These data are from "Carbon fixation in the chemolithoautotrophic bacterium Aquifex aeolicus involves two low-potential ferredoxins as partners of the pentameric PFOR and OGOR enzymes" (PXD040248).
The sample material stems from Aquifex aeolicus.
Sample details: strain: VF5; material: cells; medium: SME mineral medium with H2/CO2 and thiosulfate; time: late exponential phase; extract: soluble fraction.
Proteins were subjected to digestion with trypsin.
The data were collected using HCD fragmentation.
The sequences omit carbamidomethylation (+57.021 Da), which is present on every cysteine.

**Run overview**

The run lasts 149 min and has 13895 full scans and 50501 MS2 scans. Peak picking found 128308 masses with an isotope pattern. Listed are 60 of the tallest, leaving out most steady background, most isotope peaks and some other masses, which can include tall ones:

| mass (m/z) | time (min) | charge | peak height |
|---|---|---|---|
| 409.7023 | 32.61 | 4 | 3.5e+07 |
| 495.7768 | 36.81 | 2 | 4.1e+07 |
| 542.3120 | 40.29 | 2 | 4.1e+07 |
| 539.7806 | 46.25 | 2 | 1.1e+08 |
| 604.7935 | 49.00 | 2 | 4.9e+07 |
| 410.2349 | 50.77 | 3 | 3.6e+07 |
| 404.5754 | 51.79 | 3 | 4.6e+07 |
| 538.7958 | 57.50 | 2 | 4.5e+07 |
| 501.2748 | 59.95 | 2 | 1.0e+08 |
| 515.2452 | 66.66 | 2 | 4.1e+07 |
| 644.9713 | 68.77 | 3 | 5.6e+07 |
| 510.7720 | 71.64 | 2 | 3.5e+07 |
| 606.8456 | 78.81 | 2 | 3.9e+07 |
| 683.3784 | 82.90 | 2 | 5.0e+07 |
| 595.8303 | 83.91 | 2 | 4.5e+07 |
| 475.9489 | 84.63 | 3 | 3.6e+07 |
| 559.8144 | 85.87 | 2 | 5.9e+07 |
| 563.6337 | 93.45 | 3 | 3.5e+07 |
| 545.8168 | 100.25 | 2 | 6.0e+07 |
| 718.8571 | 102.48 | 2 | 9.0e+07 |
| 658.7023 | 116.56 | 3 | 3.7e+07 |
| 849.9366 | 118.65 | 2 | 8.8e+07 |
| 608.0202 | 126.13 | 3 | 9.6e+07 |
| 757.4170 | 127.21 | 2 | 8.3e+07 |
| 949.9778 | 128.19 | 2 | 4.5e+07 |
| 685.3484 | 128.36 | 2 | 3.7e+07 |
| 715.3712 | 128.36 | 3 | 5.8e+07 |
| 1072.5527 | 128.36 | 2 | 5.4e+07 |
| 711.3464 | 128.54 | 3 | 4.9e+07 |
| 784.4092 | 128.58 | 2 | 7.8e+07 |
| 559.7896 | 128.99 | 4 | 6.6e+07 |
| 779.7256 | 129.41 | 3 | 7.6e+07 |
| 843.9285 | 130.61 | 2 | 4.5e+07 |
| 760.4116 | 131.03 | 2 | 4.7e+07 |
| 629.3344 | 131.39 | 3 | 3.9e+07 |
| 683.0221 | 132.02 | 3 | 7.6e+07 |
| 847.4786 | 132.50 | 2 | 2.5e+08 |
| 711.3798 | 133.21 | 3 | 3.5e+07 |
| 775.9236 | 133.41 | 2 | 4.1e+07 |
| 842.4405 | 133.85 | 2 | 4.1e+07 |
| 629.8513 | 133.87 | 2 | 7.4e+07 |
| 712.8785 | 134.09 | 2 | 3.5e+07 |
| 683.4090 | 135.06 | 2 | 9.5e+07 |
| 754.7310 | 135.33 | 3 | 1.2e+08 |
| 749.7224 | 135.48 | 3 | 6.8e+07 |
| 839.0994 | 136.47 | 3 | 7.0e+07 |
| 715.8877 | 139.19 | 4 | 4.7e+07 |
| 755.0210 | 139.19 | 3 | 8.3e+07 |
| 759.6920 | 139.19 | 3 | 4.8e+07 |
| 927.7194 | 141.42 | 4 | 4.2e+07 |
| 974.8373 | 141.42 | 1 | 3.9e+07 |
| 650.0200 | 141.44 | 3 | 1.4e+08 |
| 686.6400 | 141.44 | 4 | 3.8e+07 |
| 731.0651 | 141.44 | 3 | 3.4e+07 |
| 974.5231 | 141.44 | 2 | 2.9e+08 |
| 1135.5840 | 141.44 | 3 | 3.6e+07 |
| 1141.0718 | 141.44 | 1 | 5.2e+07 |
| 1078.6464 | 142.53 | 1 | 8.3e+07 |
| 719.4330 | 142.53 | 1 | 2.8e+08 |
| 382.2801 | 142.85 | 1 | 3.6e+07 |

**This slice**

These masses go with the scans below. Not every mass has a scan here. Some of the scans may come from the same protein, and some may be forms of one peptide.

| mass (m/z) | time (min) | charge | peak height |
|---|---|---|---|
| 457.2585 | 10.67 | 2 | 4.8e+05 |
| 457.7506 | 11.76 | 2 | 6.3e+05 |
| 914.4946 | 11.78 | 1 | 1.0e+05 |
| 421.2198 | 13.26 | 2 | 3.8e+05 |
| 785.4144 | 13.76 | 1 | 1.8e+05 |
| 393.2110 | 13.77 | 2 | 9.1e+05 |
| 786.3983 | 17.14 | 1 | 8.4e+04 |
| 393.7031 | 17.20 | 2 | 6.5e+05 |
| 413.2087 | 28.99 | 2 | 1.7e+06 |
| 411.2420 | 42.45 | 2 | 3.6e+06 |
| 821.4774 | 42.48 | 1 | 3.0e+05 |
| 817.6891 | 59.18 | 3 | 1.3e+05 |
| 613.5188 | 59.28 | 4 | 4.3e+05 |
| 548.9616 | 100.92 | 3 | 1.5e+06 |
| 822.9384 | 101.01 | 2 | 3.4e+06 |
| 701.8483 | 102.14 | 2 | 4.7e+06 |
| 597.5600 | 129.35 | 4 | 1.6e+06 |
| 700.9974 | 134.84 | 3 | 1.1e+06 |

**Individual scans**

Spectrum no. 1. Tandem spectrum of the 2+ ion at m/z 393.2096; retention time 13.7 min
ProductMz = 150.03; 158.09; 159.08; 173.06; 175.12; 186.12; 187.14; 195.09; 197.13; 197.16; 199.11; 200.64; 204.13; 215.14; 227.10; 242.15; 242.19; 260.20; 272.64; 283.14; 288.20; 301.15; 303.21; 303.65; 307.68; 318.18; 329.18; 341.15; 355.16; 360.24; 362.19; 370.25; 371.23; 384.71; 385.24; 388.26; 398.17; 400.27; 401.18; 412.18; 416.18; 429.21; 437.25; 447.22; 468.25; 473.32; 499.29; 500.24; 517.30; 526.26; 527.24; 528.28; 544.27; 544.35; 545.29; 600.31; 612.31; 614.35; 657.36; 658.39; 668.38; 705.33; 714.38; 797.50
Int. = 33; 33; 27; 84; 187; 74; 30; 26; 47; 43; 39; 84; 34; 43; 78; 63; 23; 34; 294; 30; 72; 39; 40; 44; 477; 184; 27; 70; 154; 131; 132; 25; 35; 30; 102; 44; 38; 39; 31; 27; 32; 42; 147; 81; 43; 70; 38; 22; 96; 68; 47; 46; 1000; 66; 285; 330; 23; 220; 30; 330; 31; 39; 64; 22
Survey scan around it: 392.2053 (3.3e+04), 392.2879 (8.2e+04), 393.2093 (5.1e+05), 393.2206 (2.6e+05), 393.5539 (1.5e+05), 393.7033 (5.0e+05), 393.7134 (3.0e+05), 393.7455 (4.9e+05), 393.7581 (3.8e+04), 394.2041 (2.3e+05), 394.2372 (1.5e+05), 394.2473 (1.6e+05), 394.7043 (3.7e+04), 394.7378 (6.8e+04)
Rank 1: AGLPENGK [95%]
From: DNA-directed RNA polymerase subunit beta (rpoB, O67762)
Peak assignments: 544.27 (y5), 272.64 (y5^2+), 318.18 (y3), 447.22 (y4), 186.12 (y2-H2O), 341.15 (int. PEN), 526.26 (y5-H2O), 714.38 (y7), 242.15 (b3), 468.25 (b5), 429.21 (y4-H2O), 301.15 (y3-NH3), 398.17 (int. PENG), 204.13 (y2), 657.36 (y6), 329.18 (y6^2+)

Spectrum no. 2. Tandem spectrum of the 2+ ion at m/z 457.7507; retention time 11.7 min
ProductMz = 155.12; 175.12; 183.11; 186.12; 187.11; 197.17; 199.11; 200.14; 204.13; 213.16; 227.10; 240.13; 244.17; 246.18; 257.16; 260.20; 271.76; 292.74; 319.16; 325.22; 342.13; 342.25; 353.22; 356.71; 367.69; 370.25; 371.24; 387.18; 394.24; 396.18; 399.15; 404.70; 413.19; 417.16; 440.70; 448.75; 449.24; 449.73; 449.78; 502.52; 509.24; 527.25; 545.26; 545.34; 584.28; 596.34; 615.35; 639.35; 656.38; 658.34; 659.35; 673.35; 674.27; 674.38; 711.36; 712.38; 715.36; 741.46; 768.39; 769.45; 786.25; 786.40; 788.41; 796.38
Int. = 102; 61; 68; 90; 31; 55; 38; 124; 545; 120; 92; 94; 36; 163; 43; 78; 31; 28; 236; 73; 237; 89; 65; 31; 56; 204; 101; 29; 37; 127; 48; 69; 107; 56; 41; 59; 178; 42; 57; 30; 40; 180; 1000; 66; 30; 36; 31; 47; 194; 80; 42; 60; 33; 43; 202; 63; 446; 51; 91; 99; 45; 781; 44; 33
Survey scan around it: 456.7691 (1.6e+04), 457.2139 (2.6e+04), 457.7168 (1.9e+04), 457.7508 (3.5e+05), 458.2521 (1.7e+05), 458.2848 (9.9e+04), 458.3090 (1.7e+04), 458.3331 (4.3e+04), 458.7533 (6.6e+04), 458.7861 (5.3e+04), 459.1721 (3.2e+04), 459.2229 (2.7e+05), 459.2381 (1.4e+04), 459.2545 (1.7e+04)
Rank 1: KAGLPEN(+0.98)GK [99%]
From: DNA-directed RNA polymerase subunit beta (rpoB, O67762)
Peak assignments: 545.26 (y5), 786.40 (y8), 204.13 (y2), 715.36 (y7), 342.13 (int. PEN(+0.98)), 319.16 (y3), 370.25 (b4), 711.36 (b7), 527.25 (y5-H2O), 449.24 (parent-NH3^2+), 200.14 (b2), 240.13 (b3-NH3), 227.10 (int. PE), 768.39 (b8), 186.12 (y2-H2O), 342.25 (a4), 658.34 (y6), 183.11 (b2-NH3), 353.22 (b4-NH3), 448.75 (parent-H2O^2+), 399.15 (int. PEN(+0.98)G), 257.16 (b3), 199.11 (int. PE-CO), 596.34 (b6), 187.11 (y2-NH3)

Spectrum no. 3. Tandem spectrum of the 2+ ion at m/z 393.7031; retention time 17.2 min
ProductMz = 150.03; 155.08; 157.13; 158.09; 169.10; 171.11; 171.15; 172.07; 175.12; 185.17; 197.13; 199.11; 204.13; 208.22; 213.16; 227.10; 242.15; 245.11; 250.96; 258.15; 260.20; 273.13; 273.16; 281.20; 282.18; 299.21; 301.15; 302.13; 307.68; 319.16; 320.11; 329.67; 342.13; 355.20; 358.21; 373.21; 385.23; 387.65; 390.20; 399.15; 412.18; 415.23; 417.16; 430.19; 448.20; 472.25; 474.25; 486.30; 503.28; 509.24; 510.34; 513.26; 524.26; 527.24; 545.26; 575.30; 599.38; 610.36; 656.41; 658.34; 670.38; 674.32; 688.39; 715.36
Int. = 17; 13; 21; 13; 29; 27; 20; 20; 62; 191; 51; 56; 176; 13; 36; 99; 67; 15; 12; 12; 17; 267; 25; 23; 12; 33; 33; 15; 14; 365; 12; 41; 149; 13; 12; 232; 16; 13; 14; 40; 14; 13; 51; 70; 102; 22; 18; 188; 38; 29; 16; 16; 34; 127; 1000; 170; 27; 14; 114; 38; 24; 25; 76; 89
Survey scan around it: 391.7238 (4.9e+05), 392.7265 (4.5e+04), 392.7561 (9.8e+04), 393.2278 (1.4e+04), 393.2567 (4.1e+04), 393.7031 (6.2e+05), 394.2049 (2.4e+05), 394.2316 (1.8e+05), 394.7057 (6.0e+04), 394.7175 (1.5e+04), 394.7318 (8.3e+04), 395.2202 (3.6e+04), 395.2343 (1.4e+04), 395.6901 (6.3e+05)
Relative to scan 1, the neutral mass is about 0.99 Da heavier. Recurring here: scan 1's b3 and y2. Moved by the same mass, divided by the ion's charge: that scan's y3 to 319.16, y4 to 448.20, y5 to 545.26, y5^2+ to 273.13, y6 to 658.34.
Rank 1: AGLPEN(+0.98)GK [99%]
From: DNA-directed RNA polymerase subunit beta (rpoB, O67762)
Peak assignments: 545.26 (y5), 319.16 (y3), 273.13 (y5^2+), 204.13 (y2), 342.13 (int. PEN(+0.98)), 527.24 (y5-H2O), 448.20 (y4), 227.10 (int. PE), 715.36 (y7), 430.19 (y4-H2O), 242.15 (b3), 199.11 (int. PE-CO), 329.67 (y6^2+), 399.15 (int. PEN(+0.98)G), 658.34 (y6), 301.15 (y3-H2O), 171.11 (int. GL), 302.13 (y3-NH3)

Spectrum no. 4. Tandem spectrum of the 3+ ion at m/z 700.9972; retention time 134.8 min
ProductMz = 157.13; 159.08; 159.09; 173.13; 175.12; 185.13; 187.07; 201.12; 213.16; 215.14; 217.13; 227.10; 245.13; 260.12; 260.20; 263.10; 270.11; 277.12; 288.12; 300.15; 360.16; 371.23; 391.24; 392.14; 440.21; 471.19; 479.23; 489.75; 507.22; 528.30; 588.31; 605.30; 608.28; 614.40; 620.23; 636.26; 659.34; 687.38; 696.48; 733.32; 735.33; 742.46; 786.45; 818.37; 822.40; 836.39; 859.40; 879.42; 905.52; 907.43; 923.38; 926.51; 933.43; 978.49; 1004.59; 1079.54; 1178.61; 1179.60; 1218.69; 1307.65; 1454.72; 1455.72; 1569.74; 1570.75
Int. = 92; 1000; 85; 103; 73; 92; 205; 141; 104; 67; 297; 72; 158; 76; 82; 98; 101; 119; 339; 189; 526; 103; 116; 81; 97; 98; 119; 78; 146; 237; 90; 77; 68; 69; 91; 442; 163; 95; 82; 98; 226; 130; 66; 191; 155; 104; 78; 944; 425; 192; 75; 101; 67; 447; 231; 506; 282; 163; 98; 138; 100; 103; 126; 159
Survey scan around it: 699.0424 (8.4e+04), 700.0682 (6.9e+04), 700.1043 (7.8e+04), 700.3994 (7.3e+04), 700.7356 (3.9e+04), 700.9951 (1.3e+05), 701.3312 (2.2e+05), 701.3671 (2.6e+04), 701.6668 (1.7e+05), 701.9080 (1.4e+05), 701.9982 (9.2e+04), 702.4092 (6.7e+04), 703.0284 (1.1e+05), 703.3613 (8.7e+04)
Rank 1: TGEPFDFEVTVGYMHMLK [99%]
From: DNA-directed RNA polymerase subunit beta (rpoB, O67762)
Peak assignments: 159.08 (b2), 879.42 (y7), 360.16 (int. PFD), 1079.54 (y9), 978.49 (y8), 636.26 (int. PFDFE), 288.12 (b3), 217.13 (int. PF-CO), 1178.61 (y10), 528.30 (y4), 735.33 (int. PFDFEV), 187.07 (int. GE), 907.43 (y15^2+), 659.34 (y5), 1570.75 (y13 isotope), 245.13 (int. PF), 822.40 (y6), 507.22 (int. PFDF), 201.12 (int. VT), 1307.65 (y11), 1569.74 (y13), 277.12 (int. FE), 391.24 (y3), 173.13 (int. VT-CO), 1455.72 (y12 isotope), 270.11 (b3-H2O), 1454.72 (y12), 263.10 (int. FD), 440.21 (y7^2+), 260.20 (y2), 392.14 (int. DFE), 489.75 (y8^2+), 605.30 (y15^3+), 260.12 (a3), 923.38 (b8), 227.10 (int. EP)
Probably mixed in: LADVVYQLVGGLR, charge 2, m/z 701.91; its peaks: 175.12 (y1), 185.13 (b2), 300.15 (b3), 614.40 (y6), 742.46 (y7), 905.52 (y8), 1004.59 (y9), 1218.69 (y11)

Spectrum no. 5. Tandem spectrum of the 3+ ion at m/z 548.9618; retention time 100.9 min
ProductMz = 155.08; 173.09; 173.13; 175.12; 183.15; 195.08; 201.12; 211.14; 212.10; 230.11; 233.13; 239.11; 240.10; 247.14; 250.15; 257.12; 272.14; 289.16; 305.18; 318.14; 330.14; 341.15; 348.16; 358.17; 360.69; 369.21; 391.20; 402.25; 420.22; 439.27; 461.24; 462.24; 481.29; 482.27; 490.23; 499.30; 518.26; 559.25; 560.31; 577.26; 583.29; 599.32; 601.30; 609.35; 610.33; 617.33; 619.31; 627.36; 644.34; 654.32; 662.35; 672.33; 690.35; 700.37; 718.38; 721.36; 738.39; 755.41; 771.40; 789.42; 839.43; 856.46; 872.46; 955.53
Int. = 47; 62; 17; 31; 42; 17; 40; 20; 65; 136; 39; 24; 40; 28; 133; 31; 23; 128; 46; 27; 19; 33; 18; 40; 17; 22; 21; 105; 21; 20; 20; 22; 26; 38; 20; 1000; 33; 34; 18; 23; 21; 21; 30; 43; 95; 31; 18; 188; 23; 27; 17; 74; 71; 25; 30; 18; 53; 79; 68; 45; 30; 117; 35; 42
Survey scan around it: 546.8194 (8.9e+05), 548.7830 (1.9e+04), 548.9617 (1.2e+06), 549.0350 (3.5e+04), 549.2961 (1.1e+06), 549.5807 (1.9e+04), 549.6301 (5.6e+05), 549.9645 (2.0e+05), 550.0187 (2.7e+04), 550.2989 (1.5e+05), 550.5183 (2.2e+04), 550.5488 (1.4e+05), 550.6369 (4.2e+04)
Rank 1: ATGPYSLVTQQPLGGR [99%]
From: DNA-directed RNA polymerase subunit beta (rpoB, O67762)
Peak assignments: 499.30 (y5), 627.36 (y6), 230.11 (b3), 250.15 (y5^2+), 289.16 (y3), 856.46 (y8), 402.25 (y4), 610.33 (y6-NH3), 755.41 (y7), 672.33 (b7-H2O), 690.35 (b7), 771.40 (b8-H2O), 212.10 (b3-H2O), 173.09 (b2), 738.39 (y7-NH3), 155.08 (b2-H2O), 789.42 (b8), 183.15 (int. PL-CO), 955.53 (y9), 358.17 (int. TQQ), 201.12 (int. SL), 482.27 (y5-NH3), 872.46 (b9-H2O), 559.25 (b6-H2O), 175.12 (y1), 257.12 (int. QQ), 839.43 (y8-NH3), 318.14 (int. GPY), 272.14 (y3-NH3), 577.26 (b6), 462.24 (a5), 420.22 (y8-NH3^2+), 490.23 (b5), 461.24 (int. PYSL), 211.14 (int. PL), 330.14 (int. PYS-H2O), 560.31 (int. PYSLV), 348.16 (int. PYS), 662.35 (a7), 173.13 (int. SL-CO)

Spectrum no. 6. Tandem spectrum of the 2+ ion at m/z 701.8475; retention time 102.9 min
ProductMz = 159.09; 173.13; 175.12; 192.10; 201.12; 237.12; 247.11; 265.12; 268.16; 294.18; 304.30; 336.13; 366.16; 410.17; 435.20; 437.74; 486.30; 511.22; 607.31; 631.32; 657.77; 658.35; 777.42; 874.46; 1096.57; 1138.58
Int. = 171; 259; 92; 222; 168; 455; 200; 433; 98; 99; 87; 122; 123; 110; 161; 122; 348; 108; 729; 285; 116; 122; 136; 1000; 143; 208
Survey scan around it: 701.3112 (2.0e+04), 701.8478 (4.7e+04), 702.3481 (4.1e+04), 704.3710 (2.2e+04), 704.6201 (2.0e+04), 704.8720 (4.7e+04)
Rank 1: YTYTPGIPESFK [90%]
From: DNA-directed RNA polymerase subunit beta (rpoB, O67762)
Peak assignments: 874.46 (y8), 607.31 (y5), 237.12 (a2), 265.12 (b2), 1138.58 (y10), 247.11 (b2-H2O), 777.42 (y7), 366.16 (int. TYT), 437.74 (y8^2+), 410.17 (b3-H2O), 511.22 (b4-H2O), 294.18 (y2), 268.16 (int. PGI)

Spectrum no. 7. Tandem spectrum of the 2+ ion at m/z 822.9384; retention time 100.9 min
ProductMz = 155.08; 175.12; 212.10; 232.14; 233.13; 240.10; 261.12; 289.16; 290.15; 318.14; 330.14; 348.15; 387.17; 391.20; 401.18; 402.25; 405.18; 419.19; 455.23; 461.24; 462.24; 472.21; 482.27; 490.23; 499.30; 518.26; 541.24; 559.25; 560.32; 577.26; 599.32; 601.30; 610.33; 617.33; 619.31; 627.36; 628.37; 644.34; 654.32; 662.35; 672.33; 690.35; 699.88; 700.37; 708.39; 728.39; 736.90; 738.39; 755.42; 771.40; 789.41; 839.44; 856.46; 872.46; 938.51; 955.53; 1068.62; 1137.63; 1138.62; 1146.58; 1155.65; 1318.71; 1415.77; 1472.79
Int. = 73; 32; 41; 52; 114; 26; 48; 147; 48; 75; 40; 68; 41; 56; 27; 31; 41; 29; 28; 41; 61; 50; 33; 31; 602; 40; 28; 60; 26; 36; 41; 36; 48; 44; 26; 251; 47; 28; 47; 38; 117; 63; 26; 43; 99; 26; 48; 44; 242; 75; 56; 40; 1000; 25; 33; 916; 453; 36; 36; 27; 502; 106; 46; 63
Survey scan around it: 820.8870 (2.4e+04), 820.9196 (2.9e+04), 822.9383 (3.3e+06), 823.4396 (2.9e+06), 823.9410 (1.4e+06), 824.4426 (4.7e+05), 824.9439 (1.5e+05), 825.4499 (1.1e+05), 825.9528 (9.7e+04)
Same neutral mass as scan 5, at another charge and at about the same time. The peaks in common include scan 5's y1, y3, y4, y5, y6, y7, y8 and y9.
Rank 1: ATGPYSLVTQQPLGGR [99%]
From: DNA-directed RNA polymerase subunit beta (rpoB, O67762)
Peak assignments: 856.46 (y8), 955.53 (y9), 499.30 (y5), 1155.65 (y11), 1068.62 (y10), 627.36 (y6), 755.42 (y7), 289.16 (y3), 672.33 (b7-H2O), 233.13 (int. PY-CO), 1318.71 (y12), 708.39 (y13^2+), 318.14 (int. GPY), 771.40 (b8-H2O), 155.08 (b2-H2O), 348.15 (int. PYS), 1472.79 (y14), 690.35 (b7), 462.24 (a5), 559.25 (b6-H2O), 789.41 (b8), 232.14 (y2), 472.21 (b5-H2O), 261.12 (int. PY), 610.33 (y6-NH3), 736.90 (y14^2+), 1415.77 (y13), 738.39 (y7-NH3), 461.24 (int. PYSL), 212.10 (b3-H2O), 405.18 (int. GPYS), 330.14 (int. PYS-H2O), 839.44 (y8-NH3), 662.35 (a7), 1138.62 (y11-NH3), 577.26 (b6), 1137.63 (y11-H2O), 938.51 (y9-NH3), 482.27 (y5-NH3), 175.12 (y1), 402.25 (y4), 490.23 (b5), 419.19 (int. TGPY), 455.23 (int. TQQP), 1146.58 (b11), 699.88 (y13-NH3^2+), 728.39 (y14-NH3^2+), 872.46 (b9-H2O)

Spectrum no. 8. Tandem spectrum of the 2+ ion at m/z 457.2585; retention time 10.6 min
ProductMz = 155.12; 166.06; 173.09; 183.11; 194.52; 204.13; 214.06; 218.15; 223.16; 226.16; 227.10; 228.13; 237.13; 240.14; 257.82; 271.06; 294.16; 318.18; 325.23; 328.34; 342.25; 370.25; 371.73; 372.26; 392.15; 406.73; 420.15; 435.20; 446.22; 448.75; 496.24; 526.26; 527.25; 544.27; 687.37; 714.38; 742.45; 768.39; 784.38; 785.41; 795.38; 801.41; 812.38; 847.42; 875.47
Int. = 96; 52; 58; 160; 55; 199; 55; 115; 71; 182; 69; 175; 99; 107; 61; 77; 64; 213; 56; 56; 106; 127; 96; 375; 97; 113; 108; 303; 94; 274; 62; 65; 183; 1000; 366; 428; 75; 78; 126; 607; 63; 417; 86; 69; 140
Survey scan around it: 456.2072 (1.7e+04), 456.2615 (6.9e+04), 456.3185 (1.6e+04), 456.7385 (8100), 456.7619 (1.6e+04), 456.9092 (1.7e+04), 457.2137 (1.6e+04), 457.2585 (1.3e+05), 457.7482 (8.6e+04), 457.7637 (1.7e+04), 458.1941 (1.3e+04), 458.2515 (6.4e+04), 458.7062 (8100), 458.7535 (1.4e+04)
Relative to scan 2, the neutral mass is about 0.98 Da lighter. The peaks in common include that scan's b4 and y2. Moved by the same mass: scan 2's y3 to 318.18, y5 to 544.27, y7 to 714.38, y8 to 785.41.
Rank 1: KAGLPENGK [99%]
From: DNA-directed RNA polymerase subunit beta (rpoB, O67762)
Peak assignments: 544.27 (y5), 785.41 (y8), 714.38 (y7), 448.75 (parent-NH3^2+), 318.18 (y3), 204.13 (y2), 527.25 (y5-NH3), 183.11 (b2-NH3), 370.25 (b4), 240.14 (b3-NH3), 342.25 (a4), 768.39 (y8-NH3), 227.10 (int. PE), 526.26 (y5-H2O)

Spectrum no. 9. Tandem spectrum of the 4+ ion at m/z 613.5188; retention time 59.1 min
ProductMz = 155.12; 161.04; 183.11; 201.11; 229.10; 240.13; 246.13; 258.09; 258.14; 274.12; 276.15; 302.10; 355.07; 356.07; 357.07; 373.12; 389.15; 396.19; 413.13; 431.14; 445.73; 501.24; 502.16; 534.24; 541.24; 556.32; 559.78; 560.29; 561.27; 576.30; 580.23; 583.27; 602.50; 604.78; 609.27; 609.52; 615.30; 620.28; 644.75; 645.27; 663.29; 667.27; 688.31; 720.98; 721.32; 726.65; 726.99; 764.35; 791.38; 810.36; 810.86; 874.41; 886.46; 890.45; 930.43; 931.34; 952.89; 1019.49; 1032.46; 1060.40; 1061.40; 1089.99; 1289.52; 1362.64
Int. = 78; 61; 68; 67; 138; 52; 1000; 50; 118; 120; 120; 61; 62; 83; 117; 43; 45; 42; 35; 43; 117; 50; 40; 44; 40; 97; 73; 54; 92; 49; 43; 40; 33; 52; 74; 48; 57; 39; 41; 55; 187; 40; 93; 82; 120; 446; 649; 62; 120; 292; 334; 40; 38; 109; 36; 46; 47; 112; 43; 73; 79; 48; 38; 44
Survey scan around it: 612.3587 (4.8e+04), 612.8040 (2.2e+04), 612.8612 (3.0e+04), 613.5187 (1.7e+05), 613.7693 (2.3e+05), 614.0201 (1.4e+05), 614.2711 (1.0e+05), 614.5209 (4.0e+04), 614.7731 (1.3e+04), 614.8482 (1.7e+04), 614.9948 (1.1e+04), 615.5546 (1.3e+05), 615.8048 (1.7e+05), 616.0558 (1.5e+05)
Rank 1: CLN(+0.98)GEEKPCDEVEVKEEEEK [98%]
From: DNA-directed RNA polymerase subunit beta (rpoB, O67762)
Peak assignments: 246.13 (a2), 726.99 (y18^3+ isotope), 726.65 (y18^3+), 810.86 (y13^2+ isotope), 810.36 (y13^2+), 663.29 (y5), 274.12 (b2), 276.15 (y2), 791.38 (y6), 258.14 (y2-H2O), 445.73 (y7^2+), 1019.49 (y8), 890.45 (y7), 688.31 (y17^3+), 609.27 (parent-NH3^4+), 559.78 (y9^2+), 764.35 (y19^3+), 302.10 (int. N(+0.98)GE), 615.30 (y10-H2O^2+), 645.27 (y5-H2O), 258.09 (int. PC), 501.24 (y8-H2O^2+), 609.52 (parent-NH3^4+ isotope), 389.15 (b3), 534.24 (y4), 1362.64 (y11), 373.12 (int. PCD), 431.14 (int. N(+0.98)GEE), 396.19 (y6^2+), 874.41 (y14^2+), 583.27 (y14^3+), 930.43 (y15-NH3^2+)

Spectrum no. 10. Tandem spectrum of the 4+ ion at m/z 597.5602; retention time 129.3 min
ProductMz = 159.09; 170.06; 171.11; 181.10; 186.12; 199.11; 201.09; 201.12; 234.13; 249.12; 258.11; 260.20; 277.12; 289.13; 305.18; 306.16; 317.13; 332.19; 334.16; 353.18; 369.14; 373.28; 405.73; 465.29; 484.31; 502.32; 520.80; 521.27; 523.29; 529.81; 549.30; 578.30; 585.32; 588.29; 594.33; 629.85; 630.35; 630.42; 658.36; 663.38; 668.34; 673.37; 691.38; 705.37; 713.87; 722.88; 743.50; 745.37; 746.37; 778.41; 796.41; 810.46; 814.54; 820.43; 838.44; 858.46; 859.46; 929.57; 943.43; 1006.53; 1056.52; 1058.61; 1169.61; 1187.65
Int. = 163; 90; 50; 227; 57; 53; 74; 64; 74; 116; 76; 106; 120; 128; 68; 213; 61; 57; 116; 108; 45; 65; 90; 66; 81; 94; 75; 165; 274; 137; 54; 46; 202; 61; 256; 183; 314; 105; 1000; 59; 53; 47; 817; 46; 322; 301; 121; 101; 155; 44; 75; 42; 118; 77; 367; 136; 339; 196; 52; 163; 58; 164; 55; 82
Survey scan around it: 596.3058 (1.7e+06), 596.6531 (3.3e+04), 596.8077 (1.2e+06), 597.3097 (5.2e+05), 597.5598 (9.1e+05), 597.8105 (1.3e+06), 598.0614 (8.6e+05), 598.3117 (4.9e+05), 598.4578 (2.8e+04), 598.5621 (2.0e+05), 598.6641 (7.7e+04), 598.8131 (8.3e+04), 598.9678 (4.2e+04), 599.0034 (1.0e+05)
Rank 1: no peptide assigned

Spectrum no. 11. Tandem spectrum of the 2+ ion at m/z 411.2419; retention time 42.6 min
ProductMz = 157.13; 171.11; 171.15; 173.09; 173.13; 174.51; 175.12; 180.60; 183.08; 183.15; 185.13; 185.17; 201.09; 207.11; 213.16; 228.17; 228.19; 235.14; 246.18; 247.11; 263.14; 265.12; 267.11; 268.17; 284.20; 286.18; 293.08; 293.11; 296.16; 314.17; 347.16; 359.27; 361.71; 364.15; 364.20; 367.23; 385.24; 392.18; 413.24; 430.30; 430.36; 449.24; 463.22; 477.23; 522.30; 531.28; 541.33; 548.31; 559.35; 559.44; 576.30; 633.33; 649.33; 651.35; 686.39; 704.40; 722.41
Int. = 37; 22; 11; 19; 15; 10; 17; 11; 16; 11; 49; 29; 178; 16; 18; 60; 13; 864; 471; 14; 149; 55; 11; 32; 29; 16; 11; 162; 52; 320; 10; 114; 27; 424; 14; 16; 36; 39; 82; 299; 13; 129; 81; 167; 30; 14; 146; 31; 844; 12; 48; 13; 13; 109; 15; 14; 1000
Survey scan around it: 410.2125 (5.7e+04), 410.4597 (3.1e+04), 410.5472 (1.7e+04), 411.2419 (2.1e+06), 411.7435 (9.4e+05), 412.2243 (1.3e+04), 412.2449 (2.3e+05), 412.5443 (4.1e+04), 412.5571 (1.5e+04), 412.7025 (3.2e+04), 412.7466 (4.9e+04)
Rank 1: VYEAIVK [99%]
From: DNA-directed RNA polymerase subunit beta (rpoB, O67762)
Peak assignments: 722.41 (y6), 235.14 (a2), 559.35 (y5), 246.18 (y2), 364.15 (int. YEA), 314.17 (int. EAI), 430.30 (y4), 201.09 (int. EA), 477.23 (int. YEAI), 293.11 (int. YE), 263.14 (b2), 541.33 (y5-H2O), 359.27 (y3), 413.24 (int. EAIV), 463.22 (b4), 228.17 (y2-H2O), 265.12 (int. YE-CO), 296.16 (int. EAI-H2O), 185.13 (int. AI), 576.30 (b5), 392.18 (b3), 157.13 (int. AI-CO), 548.31 (a5), 284.20 (int. AIV), 185.17 (int. IV-CO), 361.71 (y6^2+), 173.09 (int. EA-CO), 213.16 (int. IV), 183.08 (int. EA-H2O), 704.40 (y6-H2O)

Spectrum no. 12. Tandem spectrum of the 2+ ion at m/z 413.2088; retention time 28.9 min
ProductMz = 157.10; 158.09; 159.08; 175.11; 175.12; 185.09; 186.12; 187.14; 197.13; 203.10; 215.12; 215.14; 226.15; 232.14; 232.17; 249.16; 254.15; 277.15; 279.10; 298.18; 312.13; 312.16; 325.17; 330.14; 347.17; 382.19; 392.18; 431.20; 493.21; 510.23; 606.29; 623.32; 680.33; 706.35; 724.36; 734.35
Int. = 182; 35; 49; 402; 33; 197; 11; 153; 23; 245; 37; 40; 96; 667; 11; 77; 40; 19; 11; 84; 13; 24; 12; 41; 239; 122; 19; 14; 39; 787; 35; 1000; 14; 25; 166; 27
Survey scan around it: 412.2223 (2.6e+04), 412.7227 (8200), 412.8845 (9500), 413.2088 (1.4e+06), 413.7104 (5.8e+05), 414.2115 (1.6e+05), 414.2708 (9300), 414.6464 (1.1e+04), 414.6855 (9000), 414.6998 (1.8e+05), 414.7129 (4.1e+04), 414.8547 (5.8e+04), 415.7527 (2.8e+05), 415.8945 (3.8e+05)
Rank 1: TTLYDGR [99%]
From: DNA-directed RNA polymerase subunit beta (rpoB, O67762)
Peak assignments: 623.32 (y5), 510.23 (y4), 232.14 (y2), 175.11 (a2), 203.10 (b2), 347.17 (y3), 185.09 (b2-H2O), 724.36 (y6), 187.14 (int. TL-CO), 298.18 (b3-H2O), 249.16 (int. LY-CO), 330.14 (y3-NH3), 215.14 (int. TL), 493.21 (y4-NH3), 215.12 (y2-NH3), 606.29 (y5-NH3), 158.09 (y1-NH3), 175.12 (y1), 706.35 (y6-H2O), 312.16 (y5^2+), 197.13 (int. TL-H2O), 392.18 (int. LYD), 277.15 (int. LY), 279.10 (int. YD)

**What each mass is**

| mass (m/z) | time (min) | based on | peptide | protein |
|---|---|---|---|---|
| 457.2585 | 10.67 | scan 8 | KAGLPENGK | rpoB |
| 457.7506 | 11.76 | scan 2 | KAGLPEN(+0.98)GK | rpoB |
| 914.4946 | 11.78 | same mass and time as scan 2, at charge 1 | KAGLPEN(+0.98)GK | rpoB |
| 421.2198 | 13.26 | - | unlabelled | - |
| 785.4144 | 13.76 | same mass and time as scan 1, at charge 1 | AGLPENGK | rpoB |
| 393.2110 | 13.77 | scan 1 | AGLPENGK | rpoB |
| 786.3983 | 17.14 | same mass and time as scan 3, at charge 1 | AGLPEN(+0.98)GK | rpoB |
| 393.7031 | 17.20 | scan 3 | AGLPEN(+0.98)GK | rpoB |
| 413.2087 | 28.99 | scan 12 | TTLYDGR | rpoB |
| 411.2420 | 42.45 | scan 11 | VYEAIVK | rpoB |
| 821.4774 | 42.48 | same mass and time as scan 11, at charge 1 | VYEAIVK | rpoB |
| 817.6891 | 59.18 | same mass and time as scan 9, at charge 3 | CLN(+0.98)GEEKPCDEVEVKEEEEK | rpoB |
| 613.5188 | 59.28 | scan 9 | CLN(+0.98)GEEKPCDEVEVKEEEEK | rpoB |
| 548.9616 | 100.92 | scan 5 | ATGPYSLVTQQPLGGR | rpoB |
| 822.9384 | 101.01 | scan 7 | ATGPYSLVTQQPLGGR | rpoB |
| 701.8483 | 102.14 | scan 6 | YTYTPGIPESFK | rpoB |
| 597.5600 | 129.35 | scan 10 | unlabelled | - |
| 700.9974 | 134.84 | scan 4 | TGEPFDFEVTVGYMHMLK | rpoB |

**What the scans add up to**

- Scans 1, 2, 3, 4, 5, 6, 7, 8, 9, 11 and 12: 8 peptides of DNA-directed RNA polymerase subunit beta (rpoB, O67762). These scans cover residues 1311-1344, 1357-1372, 1414-1420, 1423-1434 and 1449-1468 of its 1468 residues.